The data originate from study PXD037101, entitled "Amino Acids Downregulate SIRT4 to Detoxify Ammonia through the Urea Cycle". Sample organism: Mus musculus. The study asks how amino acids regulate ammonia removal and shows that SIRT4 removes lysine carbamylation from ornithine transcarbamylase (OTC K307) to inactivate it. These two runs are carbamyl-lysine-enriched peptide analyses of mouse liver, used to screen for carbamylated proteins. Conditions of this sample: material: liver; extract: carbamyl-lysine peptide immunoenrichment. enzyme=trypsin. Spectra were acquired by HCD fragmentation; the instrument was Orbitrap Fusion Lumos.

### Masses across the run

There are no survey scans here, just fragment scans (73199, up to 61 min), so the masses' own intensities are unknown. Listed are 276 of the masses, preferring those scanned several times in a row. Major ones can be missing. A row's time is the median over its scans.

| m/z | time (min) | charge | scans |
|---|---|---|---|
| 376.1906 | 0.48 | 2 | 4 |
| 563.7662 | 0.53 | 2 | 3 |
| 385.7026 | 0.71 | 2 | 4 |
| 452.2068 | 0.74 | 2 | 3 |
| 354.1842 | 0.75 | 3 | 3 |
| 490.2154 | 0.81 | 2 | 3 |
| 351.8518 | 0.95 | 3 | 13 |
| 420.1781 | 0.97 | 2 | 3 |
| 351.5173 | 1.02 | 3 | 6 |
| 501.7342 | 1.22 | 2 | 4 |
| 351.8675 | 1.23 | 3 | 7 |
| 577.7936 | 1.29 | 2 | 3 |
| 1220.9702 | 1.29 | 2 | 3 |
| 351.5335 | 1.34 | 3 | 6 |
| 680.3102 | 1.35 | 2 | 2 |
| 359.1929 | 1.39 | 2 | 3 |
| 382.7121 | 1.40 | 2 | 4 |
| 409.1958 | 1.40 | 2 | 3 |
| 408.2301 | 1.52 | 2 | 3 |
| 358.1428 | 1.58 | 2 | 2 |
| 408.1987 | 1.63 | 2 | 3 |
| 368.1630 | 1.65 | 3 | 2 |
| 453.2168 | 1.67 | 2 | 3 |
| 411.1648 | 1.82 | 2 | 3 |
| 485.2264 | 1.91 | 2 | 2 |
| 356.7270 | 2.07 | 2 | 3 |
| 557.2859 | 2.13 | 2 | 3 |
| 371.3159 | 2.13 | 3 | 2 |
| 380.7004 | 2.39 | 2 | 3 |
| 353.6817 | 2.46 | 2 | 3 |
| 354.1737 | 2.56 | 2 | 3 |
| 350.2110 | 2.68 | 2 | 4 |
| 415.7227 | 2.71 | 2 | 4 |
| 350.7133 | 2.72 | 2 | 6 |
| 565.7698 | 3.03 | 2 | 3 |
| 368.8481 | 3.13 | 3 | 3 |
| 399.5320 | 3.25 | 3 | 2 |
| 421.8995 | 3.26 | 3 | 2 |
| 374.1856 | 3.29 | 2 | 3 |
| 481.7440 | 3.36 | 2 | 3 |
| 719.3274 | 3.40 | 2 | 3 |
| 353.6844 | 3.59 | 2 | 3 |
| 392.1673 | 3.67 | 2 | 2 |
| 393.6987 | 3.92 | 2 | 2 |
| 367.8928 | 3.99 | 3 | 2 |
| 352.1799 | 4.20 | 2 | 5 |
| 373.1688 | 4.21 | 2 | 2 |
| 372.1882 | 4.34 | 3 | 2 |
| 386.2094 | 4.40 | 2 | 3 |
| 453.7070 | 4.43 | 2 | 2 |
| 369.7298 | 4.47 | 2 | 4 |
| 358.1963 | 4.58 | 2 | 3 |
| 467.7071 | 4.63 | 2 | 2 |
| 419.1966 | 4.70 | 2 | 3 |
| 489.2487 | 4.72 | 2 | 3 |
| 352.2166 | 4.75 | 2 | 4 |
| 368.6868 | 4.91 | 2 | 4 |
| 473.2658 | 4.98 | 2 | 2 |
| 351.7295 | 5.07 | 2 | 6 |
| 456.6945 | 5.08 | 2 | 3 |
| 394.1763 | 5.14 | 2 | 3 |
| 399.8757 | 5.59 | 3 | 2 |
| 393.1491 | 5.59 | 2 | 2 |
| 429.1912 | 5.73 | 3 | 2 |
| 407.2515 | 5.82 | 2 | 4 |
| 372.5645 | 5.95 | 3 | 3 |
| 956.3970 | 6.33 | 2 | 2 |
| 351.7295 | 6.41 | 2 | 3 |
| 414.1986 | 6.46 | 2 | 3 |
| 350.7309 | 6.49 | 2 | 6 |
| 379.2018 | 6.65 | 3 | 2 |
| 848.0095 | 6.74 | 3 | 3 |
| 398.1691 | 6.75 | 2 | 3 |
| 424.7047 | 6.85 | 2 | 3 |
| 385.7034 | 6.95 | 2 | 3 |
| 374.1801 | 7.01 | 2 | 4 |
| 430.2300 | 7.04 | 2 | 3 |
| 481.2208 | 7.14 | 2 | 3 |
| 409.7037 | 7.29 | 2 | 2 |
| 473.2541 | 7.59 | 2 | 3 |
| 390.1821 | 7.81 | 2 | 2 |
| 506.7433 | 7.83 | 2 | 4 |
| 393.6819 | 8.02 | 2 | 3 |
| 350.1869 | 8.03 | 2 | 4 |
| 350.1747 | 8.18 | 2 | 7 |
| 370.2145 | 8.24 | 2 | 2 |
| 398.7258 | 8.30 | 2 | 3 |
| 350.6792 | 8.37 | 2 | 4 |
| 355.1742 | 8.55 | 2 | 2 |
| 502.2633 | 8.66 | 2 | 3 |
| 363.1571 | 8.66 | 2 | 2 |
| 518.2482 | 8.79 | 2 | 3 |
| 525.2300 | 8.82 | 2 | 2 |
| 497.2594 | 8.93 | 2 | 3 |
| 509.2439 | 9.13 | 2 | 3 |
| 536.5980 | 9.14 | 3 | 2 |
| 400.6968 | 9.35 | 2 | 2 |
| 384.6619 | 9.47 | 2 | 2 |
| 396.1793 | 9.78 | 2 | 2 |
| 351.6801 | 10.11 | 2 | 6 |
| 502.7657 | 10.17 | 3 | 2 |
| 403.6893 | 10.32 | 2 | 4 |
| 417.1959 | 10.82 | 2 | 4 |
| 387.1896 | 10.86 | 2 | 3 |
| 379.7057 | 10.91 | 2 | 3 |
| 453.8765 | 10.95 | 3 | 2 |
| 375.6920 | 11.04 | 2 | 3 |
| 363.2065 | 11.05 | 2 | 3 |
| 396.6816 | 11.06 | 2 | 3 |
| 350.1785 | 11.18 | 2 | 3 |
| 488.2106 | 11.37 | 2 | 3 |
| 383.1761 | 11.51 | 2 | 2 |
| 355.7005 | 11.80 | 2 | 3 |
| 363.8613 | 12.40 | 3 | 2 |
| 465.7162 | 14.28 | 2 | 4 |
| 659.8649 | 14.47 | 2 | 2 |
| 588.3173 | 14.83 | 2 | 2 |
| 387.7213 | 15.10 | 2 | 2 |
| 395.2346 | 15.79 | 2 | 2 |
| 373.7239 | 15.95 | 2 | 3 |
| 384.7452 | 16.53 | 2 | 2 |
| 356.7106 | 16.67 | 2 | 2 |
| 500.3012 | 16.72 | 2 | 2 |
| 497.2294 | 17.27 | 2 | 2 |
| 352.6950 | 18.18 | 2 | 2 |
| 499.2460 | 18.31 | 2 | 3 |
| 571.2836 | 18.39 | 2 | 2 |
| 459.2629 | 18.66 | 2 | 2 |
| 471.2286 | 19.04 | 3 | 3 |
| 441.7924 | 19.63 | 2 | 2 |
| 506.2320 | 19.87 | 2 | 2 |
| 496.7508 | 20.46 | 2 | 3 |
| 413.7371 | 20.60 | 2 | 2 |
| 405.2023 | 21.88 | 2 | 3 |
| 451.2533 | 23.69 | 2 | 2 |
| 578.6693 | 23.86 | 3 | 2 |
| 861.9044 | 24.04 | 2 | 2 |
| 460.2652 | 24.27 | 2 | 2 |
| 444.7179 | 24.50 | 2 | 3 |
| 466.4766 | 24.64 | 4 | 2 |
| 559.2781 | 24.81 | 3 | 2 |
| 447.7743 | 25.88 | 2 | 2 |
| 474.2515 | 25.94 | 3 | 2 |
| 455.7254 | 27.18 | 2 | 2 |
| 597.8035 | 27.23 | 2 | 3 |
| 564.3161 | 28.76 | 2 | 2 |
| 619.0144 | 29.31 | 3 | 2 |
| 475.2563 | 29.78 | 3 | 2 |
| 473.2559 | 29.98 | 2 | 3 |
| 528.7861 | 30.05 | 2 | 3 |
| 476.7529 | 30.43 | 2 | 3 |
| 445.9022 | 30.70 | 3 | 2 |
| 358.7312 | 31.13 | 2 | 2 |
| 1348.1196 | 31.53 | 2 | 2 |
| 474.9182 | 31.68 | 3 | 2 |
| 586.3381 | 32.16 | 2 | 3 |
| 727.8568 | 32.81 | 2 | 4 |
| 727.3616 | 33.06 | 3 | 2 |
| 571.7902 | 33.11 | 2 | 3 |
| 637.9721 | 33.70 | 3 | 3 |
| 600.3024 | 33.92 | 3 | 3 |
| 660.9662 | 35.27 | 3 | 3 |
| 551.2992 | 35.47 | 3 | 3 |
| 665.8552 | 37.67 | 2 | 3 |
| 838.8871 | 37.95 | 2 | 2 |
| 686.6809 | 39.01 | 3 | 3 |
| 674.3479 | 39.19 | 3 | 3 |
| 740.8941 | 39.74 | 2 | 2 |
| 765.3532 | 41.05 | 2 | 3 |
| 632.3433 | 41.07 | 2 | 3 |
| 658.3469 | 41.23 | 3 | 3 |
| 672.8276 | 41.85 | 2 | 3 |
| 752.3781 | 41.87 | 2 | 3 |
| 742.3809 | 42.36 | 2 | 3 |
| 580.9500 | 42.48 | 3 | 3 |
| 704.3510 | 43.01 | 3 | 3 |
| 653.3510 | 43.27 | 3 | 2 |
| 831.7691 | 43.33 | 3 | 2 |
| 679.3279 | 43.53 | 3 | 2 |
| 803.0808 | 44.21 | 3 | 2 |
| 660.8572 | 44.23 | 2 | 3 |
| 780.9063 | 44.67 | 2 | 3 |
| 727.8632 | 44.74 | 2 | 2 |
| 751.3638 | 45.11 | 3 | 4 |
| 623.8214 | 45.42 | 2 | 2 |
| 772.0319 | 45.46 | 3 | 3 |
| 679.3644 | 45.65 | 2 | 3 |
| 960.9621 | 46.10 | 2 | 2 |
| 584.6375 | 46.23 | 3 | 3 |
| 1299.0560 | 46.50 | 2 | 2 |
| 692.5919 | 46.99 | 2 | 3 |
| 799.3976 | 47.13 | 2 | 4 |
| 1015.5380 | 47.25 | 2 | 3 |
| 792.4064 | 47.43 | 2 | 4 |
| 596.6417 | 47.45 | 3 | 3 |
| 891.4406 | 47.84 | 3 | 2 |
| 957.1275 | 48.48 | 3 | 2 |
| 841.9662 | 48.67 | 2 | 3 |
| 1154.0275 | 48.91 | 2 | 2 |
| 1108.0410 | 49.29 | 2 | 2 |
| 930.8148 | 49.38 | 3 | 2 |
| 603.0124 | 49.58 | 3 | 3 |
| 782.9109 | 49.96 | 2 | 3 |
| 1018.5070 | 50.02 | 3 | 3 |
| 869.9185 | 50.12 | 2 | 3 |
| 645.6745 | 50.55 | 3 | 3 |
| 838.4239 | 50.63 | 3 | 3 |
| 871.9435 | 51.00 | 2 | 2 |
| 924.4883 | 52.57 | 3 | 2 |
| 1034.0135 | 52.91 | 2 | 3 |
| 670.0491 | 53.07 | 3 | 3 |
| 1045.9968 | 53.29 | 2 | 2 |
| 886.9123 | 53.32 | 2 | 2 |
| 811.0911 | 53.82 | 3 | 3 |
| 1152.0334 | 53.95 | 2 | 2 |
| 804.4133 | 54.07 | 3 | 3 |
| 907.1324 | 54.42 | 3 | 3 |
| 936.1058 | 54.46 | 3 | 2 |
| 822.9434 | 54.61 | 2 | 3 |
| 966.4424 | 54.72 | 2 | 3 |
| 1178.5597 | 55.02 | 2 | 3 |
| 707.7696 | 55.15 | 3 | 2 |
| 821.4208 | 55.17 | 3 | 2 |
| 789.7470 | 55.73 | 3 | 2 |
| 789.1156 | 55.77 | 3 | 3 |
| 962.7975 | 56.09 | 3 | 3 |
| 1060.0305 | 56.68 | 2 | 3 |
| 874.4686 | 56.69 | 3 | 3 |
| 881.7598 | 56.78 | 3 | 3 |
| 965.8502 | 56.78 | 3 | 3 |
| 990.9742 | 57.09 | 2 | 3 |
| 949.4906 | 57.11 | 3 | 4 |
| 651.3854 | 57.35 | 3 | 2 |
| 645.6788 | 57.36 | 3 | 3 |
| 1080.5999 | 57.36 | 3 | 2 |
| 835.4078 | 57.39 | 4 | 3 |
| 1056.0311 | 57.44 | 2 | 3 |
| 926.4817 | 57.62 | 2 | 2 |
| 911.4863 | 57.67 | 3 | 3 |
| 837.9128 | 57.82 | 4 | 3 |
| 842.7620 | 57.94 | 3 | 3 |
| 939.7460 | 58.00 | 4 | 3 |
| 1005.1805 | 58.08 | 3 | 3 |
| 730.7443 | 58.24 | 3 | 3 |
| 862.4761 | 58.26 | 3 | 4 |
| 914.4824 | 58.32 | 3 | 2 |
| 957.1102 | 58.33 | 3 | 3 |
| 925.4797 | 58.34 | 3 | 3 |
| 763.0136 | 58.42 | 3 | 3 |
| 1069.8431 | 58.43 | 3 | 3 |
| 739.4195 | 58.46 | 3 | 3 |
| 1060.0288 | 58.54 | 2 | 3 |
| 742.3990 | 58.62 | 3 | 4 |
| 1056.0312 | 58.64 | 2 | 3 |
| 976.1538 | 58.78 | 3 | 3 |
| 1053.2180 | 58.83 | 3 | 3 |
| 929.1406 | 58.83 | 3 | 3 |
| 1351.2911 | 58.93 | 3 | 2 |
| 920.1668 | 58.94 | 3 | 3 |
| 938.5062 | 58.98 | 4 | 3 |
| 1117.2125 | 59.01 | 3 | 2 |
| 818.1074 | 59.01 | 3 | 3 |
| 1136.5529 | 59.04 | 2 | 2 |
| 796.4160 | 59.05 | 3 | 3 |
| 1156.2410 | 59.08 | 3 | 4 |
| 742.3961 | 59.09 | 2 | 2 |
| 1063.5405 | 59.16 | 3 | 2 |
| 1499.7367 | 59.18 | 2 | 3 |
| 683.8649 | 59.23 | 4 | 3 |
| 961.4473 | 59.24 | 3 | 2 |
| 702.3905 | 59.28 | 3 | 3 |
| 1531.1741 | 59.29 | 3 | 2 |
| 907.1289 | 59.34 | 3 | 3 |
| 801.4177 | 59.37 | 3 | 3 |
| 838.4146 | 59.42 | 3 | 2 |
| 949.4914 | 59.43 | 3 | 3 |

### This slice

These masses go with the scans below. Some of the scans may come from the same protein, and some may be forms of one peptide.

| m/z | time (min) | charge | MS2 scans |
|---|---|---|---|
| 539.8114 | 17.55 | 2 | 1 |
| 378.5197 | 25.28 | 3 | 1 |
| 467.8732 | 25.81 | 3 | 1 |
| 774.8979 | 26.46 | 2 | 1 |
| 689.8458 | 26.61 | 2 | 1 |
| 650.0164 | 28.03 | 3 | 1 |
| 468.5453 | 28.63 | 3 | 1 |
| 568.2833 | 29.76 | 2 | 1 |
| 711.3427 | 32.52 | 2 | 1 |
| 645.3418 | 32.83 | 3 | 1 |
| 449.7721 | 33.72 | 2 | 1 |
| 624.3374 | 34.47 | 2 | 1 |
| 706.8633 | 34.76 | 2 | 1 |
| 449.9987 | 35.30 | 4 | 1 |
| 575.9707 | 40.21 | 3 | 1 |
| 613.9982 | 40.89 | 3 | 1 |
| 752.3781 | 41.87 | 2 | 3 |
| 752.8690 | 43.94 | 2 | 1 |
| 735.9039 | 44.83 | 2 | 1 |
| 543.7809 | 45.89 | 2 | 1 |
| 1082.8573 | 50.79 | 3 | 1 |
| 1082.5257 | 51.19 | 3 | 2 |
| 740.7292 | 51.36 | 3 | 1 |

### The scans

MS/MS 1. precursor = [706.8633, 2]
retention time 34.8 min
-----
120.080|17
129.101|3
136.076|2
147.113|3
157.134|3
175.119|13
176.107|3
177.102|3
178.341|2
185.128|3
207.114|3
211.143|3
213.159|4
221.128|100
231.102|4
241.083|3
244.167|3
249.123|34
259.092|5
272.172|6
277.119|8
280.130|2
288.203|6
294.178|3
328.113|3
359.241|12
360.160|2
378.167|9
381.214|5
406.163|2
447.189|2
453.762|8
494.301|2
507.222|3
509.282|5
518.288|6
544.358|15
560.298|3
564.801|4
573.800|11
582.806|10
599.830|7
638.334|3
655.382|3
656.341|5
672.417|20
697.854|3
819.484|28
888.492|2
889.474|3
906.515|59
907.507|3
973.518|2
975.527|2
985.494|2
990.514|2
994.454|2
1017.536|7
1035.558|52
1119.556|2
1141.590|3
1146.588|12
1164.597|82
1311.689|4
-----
Likeliest peptide: TFEESFQK(cam)ALR 0.90
From: Carbamoyl-phosphate synthase [ammonia], mitochondrial (Cps1, Q8C196)
Assigned peaks: y1 (175.119), y2 (288.203), y3 (359.241), y4 (544.358), y5 (672.417), y6 (819.484), y7 (906.515), y7^2 (453.762), y8 (1035.558), y8^2 (518.288), y9 (1164.597), y9^2 (582.806), y10^2 (656.341), b2 (249.123), b3 (378.167), y5-NH3 (655.382), y8-H2O (1017.536), y8-H2O^2 (509.282), y9-H2O (1146.588), y9-H2O^2 (573.800), b3-H2O (360.160), a2 (221.128), precursor-H2O^2 (697.854), internal AL-CO (157.134), internal AL (185.128), internal EE-H2O (241.083), internal EE (259.092), internal FE (277.119), internal FEE (406.163), imm. F (120.080)

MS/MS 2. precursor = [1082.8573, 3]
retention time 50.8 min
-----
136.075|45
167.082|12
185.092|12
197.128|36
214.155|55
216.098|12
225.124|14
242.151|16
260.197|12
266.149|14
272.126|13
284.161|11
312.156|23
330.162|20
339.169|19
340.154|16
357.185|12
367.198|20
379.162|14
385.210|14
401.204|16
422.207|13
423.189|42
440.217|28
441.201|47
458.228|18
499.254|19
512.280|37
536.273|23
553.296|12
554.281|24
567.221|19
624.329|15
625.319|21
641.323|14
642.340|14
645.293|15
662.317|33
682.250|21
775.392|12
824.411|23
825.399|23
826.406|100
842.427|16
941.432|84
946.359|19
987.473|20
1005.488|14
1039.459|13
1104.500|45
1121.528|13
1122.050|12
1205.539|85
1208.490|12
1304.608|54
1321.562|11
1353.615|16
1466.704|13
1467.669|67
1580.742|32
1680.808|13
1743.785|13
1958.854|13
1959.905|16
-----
Likeliest peptide: QIDTLAAEYPSVTNYLYVTYN(deam)GQEHDIK 0.99
From: Carbamoyl-phosphate synthase [ammonia], mitochondrial (Cps1, Q8C196)
Assigned peaks: y2 (260.197), y4 (512.280), y5 (641.323), y7 (826.406), y8 (941.432), y9 (1104.500), y10 (1205.539), y11 (1304.608), y12 (1467.669), y13 (1580.742), y19^2 (1121.528), b2 (242.151), b4 (458.228), b6 (642.340), b8 (842.427), b9 (1005.488), y5-H2O^2 (312.156), b2-NH3 (225.124), b3-H2O (339.169), b3-NH3 (340.154), b4-H2O (440.217), b4-NH3 (441.201), b5-H2O (553.296), b5-NH3 (554.281), b6-H2O (624.329), b6-NH3 (625.319), b8-H2O (824.411), b8-NH3 (825.399), b9-H2O (987.473), a2 (214.155), internal PS-H2O (167.082), internal PS (185.092), internal TN (216.098), internal PSV-H2O (266.149), internal AAE (272.126), internal PSV (284.161), internal TNY (379.162), internal LAAE (385.210), internal DTLA (401.204), internal PSVTNY (662.317), imm. Y (136.075)

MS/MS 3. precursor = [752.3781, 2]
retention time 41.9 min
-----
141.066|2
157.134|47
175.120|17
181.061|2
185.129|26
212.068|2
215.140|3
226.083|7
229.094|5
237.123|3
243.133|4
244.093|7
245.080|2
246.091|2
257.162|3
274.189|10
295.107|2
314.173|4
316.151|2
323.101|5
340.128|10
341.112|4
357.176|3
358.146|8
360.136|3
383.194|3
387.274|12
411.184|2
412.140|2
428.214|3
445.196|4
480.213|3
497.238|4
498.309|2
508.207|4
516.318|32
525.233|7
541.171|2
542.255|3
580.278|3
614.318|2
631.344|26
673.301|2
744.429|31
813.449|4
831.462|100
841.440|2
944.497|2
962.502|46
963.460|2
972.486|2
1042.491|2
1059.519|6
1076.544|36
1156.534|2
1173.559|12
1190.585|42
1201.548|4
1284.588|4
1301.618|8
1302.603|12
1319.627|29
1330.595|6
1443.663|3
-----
Likeliest peptide: ALENNMSLDEIVR 0.99
From: Carbamoyl-phosphate synthase [ammonia], mitochondrial (Cps1, Q8C196)
Assigned peaks: y1 (175.120), y2 (274.189), y3 (387.274), y4 (516.318), y5 (631.344), y6 (744.429), y7 (831.462), y8 (962.502), y9 (1076.544), y10 (1190.585), y11 (1319.627), b2 (185.129), b3 (314.173), b4 (428.214), b5 (542.255), b6 (673.301), y2-NH3 (257.162), y4-H2O (498.309), y5-NH3 (614.318), y7-H2O (813.449), y8-H2O (944.497), y9-NH3 (1059.519), y10-NH3 (1173.559), y11-H2O (1301.618), y11-NH3 (1302.603), b5-NH3 (525.233), a2 (157.134), internal LE-CO (215.140), internal EN-H2O (226.083), internal NN (229.094), internal LE (243.133), internal EN (244.093), internal DE (245.080), internal NM (246.091), internal SLD (316.151), internal LEN (357.176), internal NNM (360.136), internal SLDE (445.196)

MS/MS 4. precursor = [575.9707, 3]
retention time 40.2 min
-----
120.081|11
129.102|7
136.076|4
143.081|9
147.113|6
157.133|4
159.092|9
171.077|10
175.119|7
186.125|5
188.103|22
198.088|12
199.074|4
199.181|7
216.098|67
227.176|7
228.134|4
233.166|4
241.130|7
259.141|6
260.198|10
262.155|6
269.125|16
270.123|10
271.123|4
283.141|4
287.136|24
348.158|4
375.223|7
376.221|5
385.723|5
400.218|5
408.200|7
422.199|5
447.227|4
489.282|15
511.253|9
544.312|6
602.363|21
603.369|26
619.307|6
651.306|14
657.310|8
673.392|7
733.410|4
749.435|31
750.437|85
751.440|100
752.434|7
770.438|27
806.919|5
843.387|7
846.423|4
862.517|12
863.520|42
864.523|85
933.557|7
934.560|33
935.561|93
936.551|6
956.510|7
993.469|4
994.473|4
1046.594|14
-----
Likeliest peptide: LPMNK(cam)EWPANLDLK 0.30
From: Carbamoyl-phosphate synthase [ammonia], mitochondrial (Cps1, Q8C196), if the peptide is right
Assigned peaks: y1 (147.113), y2 (260.198), y3 (375.223), y5 (602.363), y6 (673.392), y7 (770.438), y7^2 (385.723), y8 (956.510), y13^2 (806.919), y1-H2O (129.102), y7-H2O (752.434), imm. W (159.092)

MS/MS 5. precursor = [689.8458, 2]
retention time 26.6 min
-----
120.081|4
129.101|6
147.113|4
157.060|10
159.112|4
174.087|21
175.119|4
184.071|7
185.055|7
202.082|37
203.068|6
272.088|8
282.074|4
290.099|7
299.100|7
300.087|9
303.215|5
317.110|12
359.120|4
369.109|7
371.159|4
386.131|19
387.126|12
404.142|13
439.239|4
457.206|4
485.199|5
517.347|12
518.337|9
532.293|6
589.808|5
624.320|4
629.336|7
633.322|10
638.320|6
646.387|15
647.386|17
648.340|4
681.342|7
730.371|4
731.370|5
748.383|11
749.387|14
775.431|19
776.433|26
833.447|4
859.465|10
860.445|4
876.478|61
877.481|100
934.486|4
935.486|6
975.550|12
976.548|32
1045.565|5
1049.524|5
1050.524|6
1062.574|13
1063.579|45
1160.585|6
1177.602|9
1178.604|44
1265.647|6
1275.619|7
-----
Likeliest peptide: NSDSVTEETLRK 0.99
From: Carbamoyl-phosphate synthase [ammonia], mitochondrial (Cps1, Q8C196)
Assigned peaks: y1 (147.113), y2 (303.215), y4 (517.347), y5 (646.387), y6 (775.431), y7 (876.478), y8 (975.550), y9 (1062.574), y10 (1177.602), b2 (202.082), b3 (317.110), b4 (404.142), y1-H2O (129.101), y9-NH3 (1045.565), y10-NH3 (1160.585), b2-H2O (184.071), b2-NH3 (185.055), b3-H2O (299.100), b3-NH3 (300.087), b4-H2O (386.131), b5-H2O (485.199), a2 (174.087), internal SD (203.068), internal SDS-H2O (272.088), internal SDS (290.099)

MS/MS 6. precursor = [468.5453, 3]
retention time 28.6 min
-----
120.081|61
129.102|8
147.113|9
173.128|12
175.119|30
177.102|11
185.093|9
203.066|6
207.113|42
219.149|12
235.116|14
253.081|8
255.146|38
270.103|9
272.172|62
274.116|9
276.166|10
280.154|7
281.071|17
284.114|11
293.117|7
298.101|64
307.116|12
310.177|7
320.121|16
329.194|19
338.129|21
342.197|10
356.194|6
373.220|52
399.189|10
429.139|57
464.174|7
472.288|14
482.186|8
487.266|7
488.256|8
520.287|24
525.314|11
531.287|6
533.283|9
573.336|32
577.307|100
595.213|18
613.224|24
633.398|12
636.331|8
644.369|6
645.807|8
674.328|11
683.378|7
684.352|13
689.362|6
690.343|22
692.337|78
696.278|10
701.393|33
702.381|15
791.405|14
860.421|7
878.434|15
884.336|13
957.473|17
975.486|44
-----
Likeliest peptide: MC(cam)HPSVDGFTPR 0.99
From: Carbamoyl-phosphate synthase [ammonia], mitochondrial (Cps1, Q8C196)
Assigned peaks: y1 (175.119), y2 (272.172), y3 (373.220), y4 (520.287), y5 (577.307), y6 (692.337), y7 (791.405), y8 (878.434), y9 (975.486), y9^2 (488.256), b3 (429.139), b5 (613.224), b5^2 (307.116), b8 (884.336), y2-NH3 (255.146), y3-NH3 (356.194), y5-H2O^2 (280.154), y6-H2O (674.328), y8-H2O (860.421), y9-H2O (957.473), b5-H2O (595.213), internal PS (185.093), internal PSVD (399.189), imm. F (120.081)

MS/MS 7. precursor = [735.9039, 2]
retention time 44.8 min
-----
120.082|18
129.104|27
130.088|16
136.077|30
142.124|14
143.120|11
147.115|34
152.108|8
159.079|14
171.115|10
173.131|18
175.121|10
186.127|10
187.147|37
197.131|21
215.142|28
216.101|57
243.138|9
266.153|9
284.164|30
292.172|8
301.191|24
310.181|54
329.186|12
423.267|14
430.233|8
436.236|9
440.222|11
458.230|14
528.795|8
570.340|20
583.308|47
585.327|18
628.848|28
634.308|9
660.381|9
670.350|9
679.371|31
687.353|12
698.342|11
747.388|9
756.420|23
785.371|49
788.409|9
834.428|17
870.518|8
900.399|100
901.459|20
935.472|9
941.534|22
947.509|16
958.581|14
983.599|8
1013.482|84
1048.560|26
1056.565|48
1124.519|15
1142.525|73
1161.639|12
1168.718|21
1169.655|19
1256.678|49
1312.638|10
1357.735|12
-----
Likeliest peptide: LTSIDK(cam)WFLYK 0.75
From: Carbamoyl-phosphate synthase [ammonia], mitochondrial (Cps1, Q8C196), if the peptide is right
Assigned peaks: y1 (147.115), y2 (310.181), y3 (423.267), y4 (570.340), y5 (756.420), y6 (941.534), y7 (1056.565), y7^2 (528.795), y8 (1169.655), y8^2 (585.327), y9 (1256.678), y9^2 (628.848), y10 (1357.735), y10^2 (679.371), b2 (215.142), b8 (1048.560), b9 (1161.639), y1-H2O (129.104), y1-NH3 (130.088), y2-H2O (292.172), b2-H2O (197.131), b3-H2O (284.164), a2 (187.147), internal DK(cam)WF (634.308), imm. F (120.082), imm. Y (136.077)

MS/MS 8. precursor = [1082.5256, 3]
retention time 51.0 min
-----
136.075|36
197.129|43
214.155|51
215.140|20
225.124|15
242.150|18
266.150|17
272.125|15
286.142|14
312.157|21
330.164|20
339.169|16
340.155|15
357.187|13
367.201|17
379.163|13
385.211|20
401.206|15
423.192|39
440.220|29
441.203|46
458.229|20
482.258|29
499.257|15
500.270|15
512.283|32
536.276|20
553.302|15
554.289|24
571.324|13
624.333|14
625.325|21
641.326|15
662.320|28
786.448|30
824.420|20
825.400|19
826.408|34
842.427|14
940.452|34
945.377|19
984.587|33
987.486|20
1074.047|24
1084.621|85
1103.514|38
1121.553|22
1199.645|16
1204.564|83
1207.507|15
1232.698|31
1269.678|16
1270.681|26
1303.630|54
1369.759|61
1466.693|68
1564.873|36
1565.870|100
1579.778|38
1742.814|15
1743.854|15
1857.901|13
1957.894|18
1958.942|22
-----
Relative to scan 2, the neutral mass is about 1.00 Da lighter. The peaks in common include scan 2's b2, b4, b8, y4, y5 and y7. Moved by the same mass: that scan's y8 to 940.452, y9 to 1103.514, y10 to 1204.564, y11 to 1303.630, y12 to 1466.693.
Likeliest peptide: QIDTLAAEYPSVTNYLYVTYNGQEHDIK 0.99
From: Carbamoyl-phosphate synthase [ammonia], mitochondrial (Cps1, Q8C196)
Assigned peaks: y4 (512.283), y5 (641.326), y7 (826.408), y8 (940.452), y9 (1103.514), y10 (1204.564), y11 (1303.630), y12 (1466.693), y13 (1579.778), b2 (242.150), b4 (458.229), b8 (842.427), b2-NH3 (225.124), b3-H2O (339.169), b3-NH3 (340.155), b4-H2O (440.220), b4-NH3 (441.203), b5-H2O (553.302), b6-H2O (624.333), b6-NH3 (625.325), b8-H2O (824.420), b8-NH3 (825.400), b9-H2O (987.486), a2 (214.155), internal AAE (272.125), internal IDT-H2O (312.157), internal IDT (330.164), internal TNY (379.163), internal LAAE (385.211), internal DTLA (401.206), internal PSVTNY (662.320), imm. Y (136.075)
Probably co-isolated: TLLGDVPVVADPTVPNVTVTR/2 at m/z 1082.10, with b2 (215.140), b5 (500.270), y7 (786.448), y12 (1269.678), y15 (1564.873)

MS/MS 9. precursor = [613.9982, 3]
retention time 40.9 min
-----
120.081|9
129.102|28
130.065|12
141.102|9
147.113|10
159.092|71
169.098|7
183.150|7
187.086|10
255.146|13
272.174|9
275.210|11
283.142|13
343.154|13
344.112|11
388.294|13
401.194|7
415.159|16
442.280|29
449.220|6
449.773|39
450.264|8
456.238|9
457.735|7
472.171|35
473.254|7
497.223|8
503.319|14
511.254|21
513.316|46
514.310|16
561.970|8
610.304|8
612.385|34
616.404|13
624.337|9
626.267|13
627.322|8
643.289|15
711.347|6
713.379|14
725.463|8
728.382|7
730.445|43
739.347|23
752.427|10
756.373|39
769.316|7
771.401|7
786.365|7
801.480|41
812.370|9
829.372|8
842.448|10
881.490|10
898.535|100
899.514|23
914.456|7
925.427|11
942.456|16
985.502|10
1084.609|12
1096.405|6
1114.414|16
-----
Likeliest peptide: (carb)-LPMNKEWPANLDLKK 0.90
From: Carbamoyl-phosphate synthase [ammonia], mitochondrial (Cps1, Q8C196)
Assigned peaks: y1 (147.113), y2 (275.210), y3 (388.294), y4 (503.319), y5 (616.404), y6 (730.445), y7 (801.480), y8 (898.535), y8^2 (449.773), y9 (1084.609), y14^2 (842.448), y14^3 (561.970), b5 (627.322), b6 (756.373), b7 (942.456), b5-NH3 (610.304), b6-NH3 (739.347), b7-NH3 (925.427), b8-H2O^2 (511.254), a1 (129.102), a7 (914.456), internal PA-CO (141.102), internal PA (169.098), internal PAN (283.142), internal PANLDL (624.337), internal PMNKEW (786.365), imm. W (159.092)

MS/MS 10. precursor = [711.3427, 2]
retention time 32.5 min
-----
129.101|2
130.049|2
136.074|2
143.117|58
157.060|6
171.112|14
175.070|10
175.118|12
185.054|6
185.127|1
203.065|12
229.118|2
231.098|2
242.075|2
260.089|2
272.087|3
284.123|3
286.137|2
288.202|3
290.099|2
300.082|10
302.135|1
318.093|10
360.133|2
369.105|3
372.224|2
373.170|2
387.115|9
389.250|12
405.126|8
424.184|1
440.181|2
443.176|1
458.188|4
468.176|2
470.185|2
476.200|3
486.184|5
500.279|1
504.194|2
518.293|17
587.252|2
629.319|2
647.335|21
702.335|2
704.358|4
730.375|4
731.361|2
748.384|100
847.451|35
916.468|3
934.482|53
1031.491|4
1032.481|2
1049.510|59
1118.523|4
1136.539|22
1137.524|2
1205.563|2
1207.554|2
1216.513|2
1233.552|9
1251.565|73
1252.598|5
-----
Likeliest peptide: GLN(deam)SDSVTEETLR 0.99
From: Carbamoyl-phosphate synthase [ammonia], mitochondrial (Cps1, Q8C196)
Assigned peaks: y1 (175.118), y2 (288.202), y3 (389.250), y4 (518.293), y5 (647.335), y6 (748.384), y7 (847.451), y8 (934.482), y9 (1049.510), y10 (1136.539), y11 (1251.565), b2 (171.112), b3 (286.137), b4 (373.170), y3-NH3 (372.224), y4-H2O (500.279), y5-H2O (629.319), y6-H2O (730.375), y6-NH3 (731.361), y8-H2O (916.468), y9-H2O (1031.491), y9-NH3 (1032.481), y10-H2O (1118.523), y11-H2O (1233.552), b5-H2O (470.185), a2 (143.117), precursor-H2O^2 (702.335), internal N(deam)S-CO (175.070), internal N(deam)S-H2O (185.054), internal N(deam)S (203.065), internal LN(deam) (229.118), internal TE (231.098), internal SDS-H2O (272.087), internal DSV-H2O (284.123), internal SDS (290.099), internal N(deam)SD-H2O (300.082), internal DSV (302.135), internal N(deam)SD (318.093), internal N(deam)SDS (405.126)

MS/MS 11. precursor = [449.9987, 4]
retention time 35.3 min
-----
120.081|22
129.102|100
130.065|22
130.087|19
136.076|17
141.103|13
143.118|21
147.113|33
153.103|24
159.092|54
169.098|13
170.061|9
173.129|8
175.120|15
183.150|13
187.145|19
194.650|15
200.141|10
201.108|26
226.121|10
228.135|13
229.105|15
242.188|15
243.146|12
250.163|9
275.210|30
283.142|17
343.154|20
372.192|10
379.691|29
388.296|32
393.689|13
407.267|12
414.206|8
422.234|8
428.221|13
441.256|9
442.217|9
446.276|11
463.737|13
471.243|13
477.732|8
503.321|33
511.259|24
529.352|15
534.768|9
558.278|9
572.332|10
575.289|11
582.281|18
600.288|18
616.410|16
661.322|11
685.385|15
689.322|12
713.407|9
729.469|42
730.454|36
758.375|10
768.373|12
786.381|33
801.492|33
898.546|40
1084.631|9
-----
Compared with scan 9, the neutral mass is about 43.01 Da lighter. Recurring here: scan 9's y2, y3, y4, y5, y6, y7, y8 and y9.
Likeliest peptide: LPMNKEWPANLDLKK 0.99
From: Carbamoyl-phosphate synthase [ammonia], mitochondrial (Cps1, Q8C196)
Assigned peaks: y1 (147.113), y2 (275.210), y3 (388.296), y3^2 (194.650), y4 (503.321), y5 (616.410), y6 (730.454), y7 (801.492), y8 (898.546), y9 (1084.631), y1-H2O (129.102), y1-NH3 (130.087), a2 (183.150), internal PAN (283.142), internal NKE (372.192), internal ANLD (414.206), internal PMNK (471.243), internal PANLD (511.259), internal PMNKE (600.288), imm. W (159.092)

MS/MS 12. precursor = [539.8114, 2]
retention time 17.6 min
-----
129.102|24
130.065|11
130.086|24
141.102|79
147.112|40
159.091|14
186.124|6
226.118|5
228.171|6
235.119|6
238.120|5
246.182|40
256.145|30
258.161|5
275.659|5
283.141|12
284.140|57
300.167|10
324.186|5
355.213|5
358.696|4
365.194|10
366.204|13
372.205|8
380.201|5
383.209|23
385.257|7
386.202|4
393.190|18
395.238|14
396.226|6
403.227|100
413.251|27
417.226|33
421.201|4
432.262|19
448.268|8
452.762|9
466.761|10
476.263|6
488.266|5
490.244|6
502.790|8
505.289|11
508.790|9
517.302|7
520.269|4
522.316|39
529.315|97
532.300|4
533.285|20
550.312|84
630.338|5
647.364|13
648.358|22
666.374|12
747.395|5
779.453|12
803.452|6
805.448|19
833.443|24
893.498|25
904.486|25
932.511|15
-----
Likeliest peptide: K(cam)NIHPWVK 0.55; or (cam)-KNIHPWVK 0.35
From: Carbamoyl-phosphate synthase [ammonia], mitochondrial (Cps1, Q8C196)
Assigned peaks, taking the likeliest candidate: y1 (147.112), y2 (246.182), y3 (432.262), y4 (529.315), y5 (666.374), y6 (779.453), y7 (893.498), b2 (300.167), b3 (413.251), b4 (550.312), b4^2 (275.659), b5 (647.364), b5^2 (324.186), b6 (833.443), b6^2 (417.226), b7 (932.511), b7^2 (466.761), y1-H2O (129.102), y1-NH3 (130.086), y2-H2O (228.171), b2-NH3 (283.141), b3-H2O (395.238), b3-NH3 (396.226), b4-H2O (532.300), b4-NH3 (533.285), b5-NH3 (630.338), a3 (385.257), a4 (522.316), a6 (805.448), internal HP (235.119), internal PW-CO (256.145), internal PW (284.140), internal NIH (365.194), internal PWV (383.209), internal HPW (421.201), internal HPWV (520.269), imm. W (159.091)

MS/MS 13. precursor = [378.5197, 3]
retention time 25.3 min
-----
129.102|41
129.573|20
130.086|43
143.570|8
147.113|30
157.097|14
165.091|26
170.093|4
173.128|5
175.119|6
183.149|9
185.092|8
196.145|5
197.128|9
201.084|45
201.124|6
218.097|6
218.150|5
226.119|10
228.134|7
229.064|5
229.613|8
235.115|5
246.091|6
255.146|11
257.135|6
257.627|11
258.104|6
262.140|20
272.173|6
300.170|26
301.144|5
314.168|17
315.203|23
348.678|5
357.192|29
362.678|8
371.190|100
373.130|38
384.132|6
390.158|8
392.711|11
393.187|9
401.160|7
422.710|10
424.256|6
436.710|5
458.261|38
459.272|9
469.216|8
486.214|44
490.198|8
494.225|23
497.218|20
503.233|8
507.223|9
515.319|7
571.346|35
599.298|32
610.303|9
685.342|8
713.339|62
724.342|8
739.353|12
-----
Likeliest peptide: M(ox)RD(-h2o)ILNMDK 0.85
From: Carbamoyl-phosphate synthase [ammonia], mitochondrial (Cps1, Q8C196)
Assigned peaks: y1 (147.113), y2 (262.140), y4 (507.223), b3 (401.160), b3^2 (201.084), b4^2 (257.627), b5^2 (314.168), b6^2 (371.190), b7^2 (436.710), b8^2 (494.225), y1-H2O (129.102), y1-NH3 (130.086), y4-NH3 (490.198), b2-H2O^2 (143.570), b3-NH3 (384.132), b4-NH3 (497.218), b5-NH3 (610.303), b6-NH3 (724.342), b6-NH3^2 (362.678)

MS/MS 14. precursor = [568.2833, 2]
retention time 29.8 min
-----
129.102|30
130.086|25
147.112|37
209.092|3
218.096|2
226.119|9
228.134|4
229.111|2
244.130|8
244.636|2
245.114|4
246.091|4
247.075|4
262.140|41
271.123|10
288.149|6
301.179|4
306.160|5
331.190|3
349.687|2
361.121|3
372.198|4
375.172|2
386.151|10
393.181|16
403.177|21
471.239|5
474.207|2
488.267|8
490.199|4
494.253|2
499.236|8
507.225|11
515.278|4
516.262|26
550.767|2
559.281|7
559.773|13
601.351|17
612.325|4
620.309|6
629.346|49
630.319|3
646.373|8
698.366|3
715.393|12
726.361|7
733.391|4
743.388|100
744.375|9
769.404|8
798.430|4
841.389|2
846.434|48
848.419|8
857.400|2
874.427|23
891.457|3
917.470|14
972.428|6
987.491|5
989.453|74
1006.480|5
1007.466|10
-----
Against scan 13, the neutral mass is about 2.01 Da heavier. Shared peaks include scan 13's y1, y2 and y4. Shifted by that mass, divided by the ion's charge: scan 13's b3 to 403.177, b6^2 to 372.198.
Likeliest peptide: MRDILNMDK 0.99
From: Carbamoyl-phosphate synthase [ammonia], mitochondrial (Cps1, Q8C196)
Assigned peaks: y1 (147.112), y2 (262.140), y3 (393.181), y4 (507.225), y5 (620.309), y6 (733.391), y7 (848.419), b2 (288.149), b3 (403.177), b4 (516.262), b5 (629.346), b6 (743.388), b6^2 (372.198), b7 (874.427), b8 (989.453), y1-H2O (129.102), y1-NH3 (130.086), y2-H2O (244.130), y2-NH3 (245.114), y3-H2O (375.172), y4-NH3 (490.199), y8-NH3 (987.491), y8-NH3^2 (494.253), b2-NH3 (271.123), b3-NH3 (386.151), b4-NH3 (499.236), b5-NH3 (612.325), b6-NH3 (726.361), b7-NH3 (857.400), b8-NH3 (972.428), a4 (488.267), a5 (601.351), a6 (715.393), a7 (846.434), precursor-H2O^2 (559.281), precursor-NH3^2 (559.773), internal NM-CO (218.096), internal LN (228.134), internal NM (246.091), internal MD (247.075), internal NMD (361.121)

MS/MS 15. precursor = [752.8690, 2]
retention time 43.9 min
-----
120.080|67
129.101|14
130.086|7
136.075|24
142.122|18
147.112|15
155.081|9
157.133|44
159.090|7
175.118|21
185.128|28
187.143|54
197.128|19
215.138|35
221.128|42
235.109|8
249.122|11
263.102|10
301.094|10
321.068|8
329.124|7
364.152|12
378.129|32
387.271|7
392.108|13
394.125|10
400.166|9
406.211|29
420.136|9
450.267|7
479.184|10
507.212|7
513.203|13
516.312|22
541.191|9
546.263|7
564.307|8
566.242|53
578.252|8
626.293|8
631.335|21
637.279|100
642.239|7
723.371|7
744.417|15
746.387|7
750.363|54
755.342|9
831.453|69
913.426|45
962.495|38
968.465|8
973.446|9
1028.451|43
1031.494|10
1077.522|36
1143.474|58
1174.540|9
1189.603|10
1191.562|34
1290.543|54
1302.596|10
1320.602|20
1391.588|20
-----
Against scan 3, this peptide measures about 0.98 Da heavier. Shared peaks include scan 3's b2, y1, y3, y4, y5, y6, y7 and y8. Moved by the same mass: that scan's y9 to 1077.522, y10 to 1191.562, y11 to 1320.602.
Likeliest peptide: ALENN(deam)MSLDEIVR 0.98
From: Carbamoyl-phosphate synthase [ammonia], mitochondrial (Cps1, Q8C196)
Assigned peaks: y1 (175.118), y3 (387.271), y4 (516.312), y5 (631.335), y6 (744.417), y7 (831.453), y8 (962.495), y9 (1077.522), y10 (1191.562), y11 (1320.602), b2 (185.128), y10-NH3 (1174.540), y11-H2O (1302.596), a2 (157.133)

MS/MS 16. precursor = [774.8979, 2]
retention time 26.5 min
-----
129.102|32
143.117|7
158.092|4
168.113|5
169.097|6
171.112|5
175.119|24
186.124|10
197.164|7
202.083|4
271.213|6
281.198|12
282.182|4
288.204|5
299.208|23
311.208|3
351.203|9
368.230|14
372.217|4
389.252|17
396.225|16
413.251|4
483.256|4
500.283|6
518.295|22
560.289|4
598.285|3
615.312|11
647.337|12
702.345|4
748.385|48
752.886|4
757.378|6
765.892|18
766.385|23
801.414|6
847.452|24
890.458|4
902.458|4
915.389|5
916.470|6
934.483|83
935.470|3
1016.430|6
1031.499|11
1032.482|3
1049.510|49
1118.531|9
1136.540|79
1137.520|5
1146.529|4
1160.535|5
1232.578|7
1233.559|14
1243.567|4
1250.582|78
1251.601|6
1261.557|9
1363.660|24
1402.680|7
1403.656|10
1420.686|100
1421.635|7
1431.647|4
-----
Compared with scan 10, this peptide measures about 127.11 Da heavier. The peaks in common include that scan's y3, y4, y5, y6, y7, y8, y9 and y10. Shifted by that mass: scan 10's b3 to 413.251 (b4 here), b4 to 500.283 (b5 here).
Likeliest peptide: KGLNSDSVTEETLR 0.99
From: Carbamoyl-phosphate synthase [ammonia], mitochondrial (Cps1, Q8C196)
Assigned peaks: y1 (175.119), y2 (288.204), y3 (389.252), y4 (518.295), y5 (647.337), y6 (748.385), y7 (847.452), y8 (934.483), y9 (1049.510), y10 (1136.540), y11 (1250.582), y12 (1363.660), y13 (1420.686), b2 (186.124), b3 (299.208), b4 (413.251), b5 (500.283), b6 (615.312), b7 (702.345), b8 (801.414), b9 (902.458), b10 (1031.499), b11 (1160.535), y1-NH3 (158.092), y8-H2O (916.470), y9-NH3 (1032.482), y10-H2O (1118.531), y11-H2O (1232.578), y11-NH3 (1233.559), y13-H2O (1402.680), y13-NH3 (1403.656), b2-H2O (168.113), b2-NH3 (169.097), b3-H2O (281.198), b3-NH3 (282.182), b4-NH3 (396.225), b5-NH3 (483.256), b6-NH3 (598.285), b12-H2O (1243.567), a3 (271.213), precursor-H2O^2 (765.892), precursor-NH3^2 (766.385), internal GL-CO (143.117), internal GL (171.112), internal NS (202.083)

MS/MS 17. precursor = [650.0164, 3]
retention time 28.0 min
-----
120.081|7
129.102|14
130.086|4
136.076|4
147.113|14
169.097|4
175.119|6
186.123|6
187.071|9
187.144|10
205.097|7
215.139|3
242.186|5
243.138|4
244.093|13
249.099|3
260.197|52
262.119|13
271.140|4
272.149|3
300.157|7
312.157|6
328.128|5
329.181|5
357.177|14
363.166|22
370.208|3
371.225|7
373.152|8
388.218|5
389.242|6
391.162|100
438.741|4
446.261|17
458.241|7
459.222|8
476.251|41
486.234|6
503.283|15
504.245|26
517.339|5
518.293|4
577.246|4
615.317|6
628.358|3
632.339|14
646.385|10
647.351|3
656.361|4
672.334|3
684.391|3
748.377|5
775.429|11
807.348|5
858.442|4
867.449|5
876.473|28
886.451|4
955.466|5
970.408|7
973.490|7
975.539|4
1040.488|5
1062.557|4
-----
Against scan 5, the neutral mass is about 569.35 Da heavier. The peaks in common include that scan's y1, y4, y5, y6, y7, y8 and y9. Moved by the same mass: that scan's b3 to 886.451 (b8 here), b4 to 973.490 (b9 here).
Likeliest peptide: TLK(cam)GLNSDSVTEETLRK 0.70
From: Carbamoyl-phosphate synthase [ammonia], mitochondrial (Cps1, Q8C196), if the peptide is right
Assigned peaks: y1 (147.113), y4 (517.339), y5 (646.385), y6 (775.429), y6^2 (388.218), y7 (876.473), y7^2 (438.741), y8 (975.539), y9 (1062.557), y15^2 (867.449), b2 (215.139), b6 (684.391), b8 (886.451), b9 (973.490), y1-H2O (129.102), y1-NH3 (130.086), y15-H2O^2 (858.442), b9-H2O (955.466), a2 (187.144)

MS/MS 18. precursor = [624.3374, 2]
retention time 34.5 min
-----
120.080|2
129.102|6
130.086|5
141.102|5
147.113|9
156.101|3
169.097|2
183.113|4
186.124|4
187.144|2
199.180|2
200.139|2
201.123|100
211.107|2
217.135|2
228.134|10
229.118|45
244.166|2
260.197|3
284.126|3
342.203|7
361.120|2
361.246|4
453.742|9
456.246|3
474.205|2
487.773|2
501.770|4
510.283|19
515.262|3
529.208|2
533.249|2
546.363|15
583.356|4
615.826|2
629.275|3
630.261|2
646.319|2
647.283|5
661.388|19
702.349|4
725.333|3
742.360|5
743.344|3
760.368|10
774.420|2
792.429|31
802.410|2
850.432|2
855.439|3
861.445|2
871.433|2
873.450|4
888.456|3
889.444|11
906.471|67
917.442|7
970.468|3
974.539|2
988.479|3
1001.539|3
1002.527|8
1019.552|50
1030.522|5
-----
Likeliest peptide: DILNMDK(cam)TLK 0.75
From: Carbamoyl-phosphate synthase [ammonia], mitochondrial (Cps1, Q8C196), if the peptide is right
Assigned peaks: y1 (147.113), y2 (260.197), y3 (361.246), y4 (546.363), y5 (661.388), y6 (792.429), y7 (906.471), y7^2 (453.742), y8 (1019.552), y8^2 (510.283), b2 (229.118), b3 (342.203), b4 (456.246), b8 (988.479), y1-H2O (129.102), y1-NH3 (130.086), y6-H2O (774.420), y7-H2O (888.456), y7-NH3 (889.444), y8-H2O (1001.539), y8-NH3 (1002.527), y8-NH3^2 (501.770), b2-H2O (211.107), b8-H2O (970.468), a2 (201.123), precursor-NH3^2 (615.826), internal LN-CO (200.139), internal LN (228.134), internal NMD (361.120), internal LNMD (474.205)

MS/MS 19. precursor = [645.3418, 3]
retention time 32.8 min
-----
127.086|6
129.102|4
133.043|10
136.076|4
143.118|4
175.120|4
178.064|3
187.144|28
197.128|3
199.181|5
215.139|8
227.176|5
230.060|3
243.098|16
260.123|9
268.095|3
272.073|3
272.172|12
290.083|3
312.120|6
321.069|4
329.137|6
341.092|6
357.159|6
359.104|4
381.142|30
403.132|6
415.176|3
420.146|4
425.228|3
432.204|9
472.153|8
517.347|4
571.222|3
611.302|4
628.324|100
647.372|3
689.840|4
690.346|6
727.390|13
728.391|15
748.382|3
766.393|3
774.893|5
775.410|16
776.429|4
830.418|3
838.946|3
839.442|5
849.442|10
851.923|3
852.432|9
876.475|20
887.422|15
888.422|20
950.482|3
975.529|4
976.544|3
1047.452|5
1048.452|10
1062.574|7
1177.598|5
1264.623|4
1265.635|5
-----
Against scan 5, the neutral mass is about 555.33 Da heavier. Shared peaks include that scan's y4, y7, y9 and y10.
Likeliest peptide: TLK(carb)GLNSDSVTEETLRK 0.75
From: Carbamoyl-phosphate synthase [ammonia], mitochondrial (Cps1, Q8C196), if the peptide is right
Assigned peaks: y4 (517.347), y7 (876.475), y9 (1062.574), y10 (1177.598), y11 (1264.623), y12^2 (689.840), y14^2 (774.893), b2 (215.139), y1-H2O (129.102), y15-NH3^2 (851.923), b2-H2O (197.128), a2 (187.144), y12^2 iso1 (690.346), y11 iso1 (1265.635)

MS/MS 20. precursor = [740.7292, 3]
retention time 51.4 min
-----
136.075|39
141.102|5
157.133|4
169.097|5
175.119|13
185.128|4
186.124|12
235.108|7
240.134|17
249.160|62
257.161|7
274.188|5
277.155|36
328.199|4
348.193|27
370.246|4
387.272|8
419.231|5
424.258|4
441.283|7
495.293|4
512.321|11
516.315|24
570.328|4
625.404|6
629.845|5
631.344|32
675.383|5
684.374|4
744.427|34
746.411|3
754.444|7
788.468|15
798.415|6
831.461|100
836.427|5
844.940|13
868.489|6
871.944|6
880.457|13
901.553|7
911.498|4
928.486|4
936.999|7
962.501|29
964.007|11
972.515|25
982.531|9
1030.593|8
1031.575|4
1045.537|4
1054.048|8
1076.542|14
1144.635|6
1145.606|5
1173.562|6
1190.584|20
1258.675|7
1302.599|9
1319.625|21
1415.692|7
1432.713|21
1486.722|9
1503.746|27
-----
Against scan 3, the neutral mass is about 716.42 Da heavier. The peaks in common include scan 3's y4, y5, y6, y7, y8, y9, y10 and y11. Shifted by that mass: scan 3's b2 to 901.553 (b8 here), b3 to 1030.593 (b9 here), b4 to 1144.635 (b10 here), b5 to 1258.675 (b11 here).
Likeliest peptide: IYAIAK(cam)ALENNMSLDEIVR 0.90
From: Carbamoyl-phosphate synthase [ammonia], mitochondrial (Cps1, Q8C196)
Assigned peaks: y1 (175.119), y2 (274.188), y3 (387.272), y4 (516.315), y5 (631.344), y6 (744.427), y7 (831.461), y8 (962.501), y9 (1076.542), y10 (1190.584), y11 (1319.625), y12 (1432.713), y13 (1503.746), y14^2 (844.940), y15^2 (880.457), y16^2 (936.999), y17^2 (972.515), y18^2 (1054.048), b2 (277.155), b3 (348.193), b7 (788.468), b8 (901.553), b9 (1030.593), b10 (1144.635), b11 (1258.675), b11^2 (629.845), y2-NH3 (257.161), y3-NH3 (370.246), y10-NH3 (1173.562), y11-NH3 (1302.599), y12-NH3 (1415.692), y13-NH3 (1486.722), y14-NH3^2 (836.427), y15-NH3^2 (871.944), y16-NH3^2 (928.486), y17-NH3^2 (964.007), y18-NH3^2 (1045.537), a2 (249.160), internal AI-CO (157.133), internal AI (185.128), internal YA (235.108), internal AK(cam)A (328.199), internal YAIA (419.231), internal AIAK(cam) (441.283), imm. Y (136.075)

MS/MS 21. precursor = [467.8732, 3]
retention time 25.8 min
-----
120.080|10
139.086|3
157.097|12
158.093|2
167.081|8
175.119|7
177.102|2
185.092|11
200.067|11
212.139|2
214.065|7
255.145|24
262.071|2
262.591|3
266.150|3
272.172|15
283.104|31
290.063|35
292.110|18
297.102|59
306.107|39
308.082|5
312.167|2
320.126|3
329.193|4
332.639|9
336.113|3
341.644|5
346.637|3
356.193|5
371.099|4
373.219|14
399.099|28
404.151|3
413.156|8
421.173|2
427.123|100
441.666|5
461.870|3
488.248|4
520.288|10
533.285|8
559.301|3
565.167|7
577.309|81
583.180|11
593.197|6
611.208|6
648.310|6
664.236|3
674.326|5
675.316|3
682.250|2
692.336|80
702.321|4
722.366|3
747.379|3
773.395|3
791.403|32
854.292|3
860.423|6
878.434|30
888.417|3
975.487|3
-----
Likeliest peptide: unknown

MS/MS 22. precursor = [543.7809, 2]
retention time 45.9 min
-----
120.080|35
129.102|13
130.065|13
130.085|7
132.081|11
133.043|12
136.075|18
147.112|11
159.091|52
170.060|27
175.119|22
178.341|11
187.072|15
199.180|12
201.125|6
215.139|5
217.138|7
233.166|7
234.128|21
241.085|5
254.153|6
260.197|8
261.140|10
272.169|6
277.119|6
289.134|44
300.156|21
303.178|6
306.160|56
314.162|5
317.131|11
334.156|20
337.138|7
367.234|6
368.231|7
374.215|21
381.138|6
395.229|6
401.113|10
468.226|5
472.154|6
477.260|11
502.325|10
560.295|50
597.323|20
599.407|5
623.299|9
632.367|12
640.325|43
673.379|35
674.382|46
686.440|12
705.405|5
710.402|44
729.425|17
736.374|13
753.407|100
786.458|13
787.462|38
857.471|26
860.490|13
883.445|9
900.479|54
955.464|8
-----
Likeliest peptide: WFLYK(carb)MR 0.90
From: Carbamoyl-phosphate synthase [ammonia], mitochondrial (Cps1, Q8C196)
Assigned peaks: y1 (175.119), y2 (306.160), y3 (477.260), y4 (640.325), y5 (753.407), y6 (900.479), b2 (334.156), y2-NH3 (289.134), y4-NH3 (623.299), y6-NH3 (883.445), imm. F (120.080), imm. Y (136.075), imm. W (159.091)

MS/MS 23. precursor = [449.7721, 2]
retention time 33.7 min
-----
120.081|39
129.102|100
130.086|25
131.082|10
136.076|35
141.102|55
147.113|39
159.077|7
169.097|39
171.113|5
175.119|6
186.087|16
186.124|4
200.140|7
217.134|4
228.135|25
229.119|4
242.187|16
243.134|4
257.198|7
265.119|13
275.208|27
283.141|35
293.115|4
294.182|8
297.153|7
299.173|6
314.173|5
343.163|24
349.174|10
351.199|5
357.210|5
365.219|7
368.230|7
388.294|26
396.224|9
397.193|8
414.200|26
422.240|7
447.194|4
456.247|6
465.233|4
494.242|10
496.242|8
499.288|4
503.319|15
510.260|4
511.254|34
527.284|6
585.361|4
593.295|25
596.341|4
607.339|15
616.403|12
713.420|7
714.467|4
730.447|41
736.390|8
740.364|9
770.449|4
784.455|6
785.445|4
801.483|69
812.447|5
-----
Against scan 11, this peptide measures about 898.44 Da lighter. Shared peaks include that scan's y1, y2, y3, y4, y5, y6 and y7.
Likeliest peptide: PANLDLKK 0.99
From: Carbamoyl-phosphate synthase [ammonia], mitochondrial (Cps1, Q8C196)
Assigned peaks: y1 (147.113), y2 (275.208), y3 (388.294), y4 (503.319), y5 (616.403), y6 (730.447), y7 (801.483), b2 (169.097), b3 (283.141), b4 (396.224), b5 (511.254), y1-H2O (129.102), y1-NH3 (130.086), y2-H2O (257.198), y6-NH3 (713.420), y6-NH3^2 (357.210), y7-NH3 (784.455), a2 (141.102), a4 (368.230), internal AN (186.087), internal NL-CO (200.140), internal NL (228.135), internal LD (229.119), internal LK (242.187), internal ANL (299.173), internal NLD (343.163), internal ANLD (414.200), internal NLDL (456.247)

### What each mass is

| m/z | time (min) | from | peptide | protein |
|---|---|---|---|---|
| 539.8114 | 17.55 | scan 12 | K(cam)NIHPWVK (site uncertain) | Cps1 |
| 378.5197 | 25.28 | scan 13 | M(ox)RD(-h2o)ILNMDK | Cps1 |
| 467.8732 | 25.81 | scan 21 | unknown | - |
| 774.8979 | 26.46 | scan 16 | KGLNSDSVTEETLR | Cps1 |
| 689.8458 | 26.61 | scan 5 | NSDSVTEETLRK | Cps1 |
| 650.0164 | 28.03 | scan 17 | TLK(cam)GLNSDSVTEETLRK (uncertain) | Cps1, if the peptide is right |
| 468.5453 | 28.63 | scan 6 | MC(cam)HPSVDGFTPR | Cps1 |
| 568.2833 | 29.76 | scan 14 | MRDILNMDK | Cps1 |
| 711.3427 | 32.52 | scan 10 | GLN(deam)SDSVTEETLR | Cps1 |
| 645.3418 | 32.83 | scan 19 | TLK(carb)GLNSDSVTEETLRK (uncertain) | Cps1, if the peptide is right |
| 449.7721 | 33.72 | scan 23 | PANLDLKK | Cps1 |
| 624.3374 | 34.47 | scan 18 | DILNMDK(cam)TLK (uncertain) | Cps1, if the peptide is right |
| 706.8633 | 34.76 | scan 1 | TFEESFQK(cam)ALR | Cps1 |
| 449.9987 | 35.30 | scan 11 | LPMNKEWPANLDLKK | Cps1 |
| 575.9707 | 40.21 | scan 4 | LPMNK(cam)EWPANLDLK (only a guess) | Cps1, if the peptide is right |
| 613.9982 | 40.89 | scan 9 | (carb)-LPMNKEWPANLDLKK | Cps1 |
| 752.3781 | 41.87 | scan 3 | ALENNMSLDEIVR | Cps1 |
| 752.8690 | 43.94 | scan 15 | ALENN(deam)MSLDEIVR | Cps1 |
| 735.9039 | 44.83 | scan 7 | LTSIDK(cam)WFLYK (uncertain) | Cps1, if the peptide is right |
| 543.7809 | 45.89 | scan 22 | WFLYK(carb)MR | Cps1 |
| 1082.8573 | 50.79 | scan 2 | QIDTLAAEYPSVTNYLYVTYN(deam)GQEHDIK | Cps1 |
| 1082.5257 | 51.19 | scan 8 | QIDTLAAEYPSVTNYLYVTYNGQEHDIK | Cps1 |
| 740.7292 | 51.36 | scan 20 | IYAIAK(cam)ALENNMSLDEIVR | Cps1 |

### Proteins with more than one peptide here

- Scans 1, 2, 3, 5, 6, 8, 9, 10, 11, 12, 13, 14, 15, 16, 20, 22 and 23: 13 peptides of Carbamoyl-phosphate synthase [ammonia], mitochondrial (Cps1, Q8C196). These scans cover residues 804-841, 851-869, 876-889, 892-906 and 935-970 of its 1500 residues. Scans 4, 7, 17, 18 and 19 may belong here too.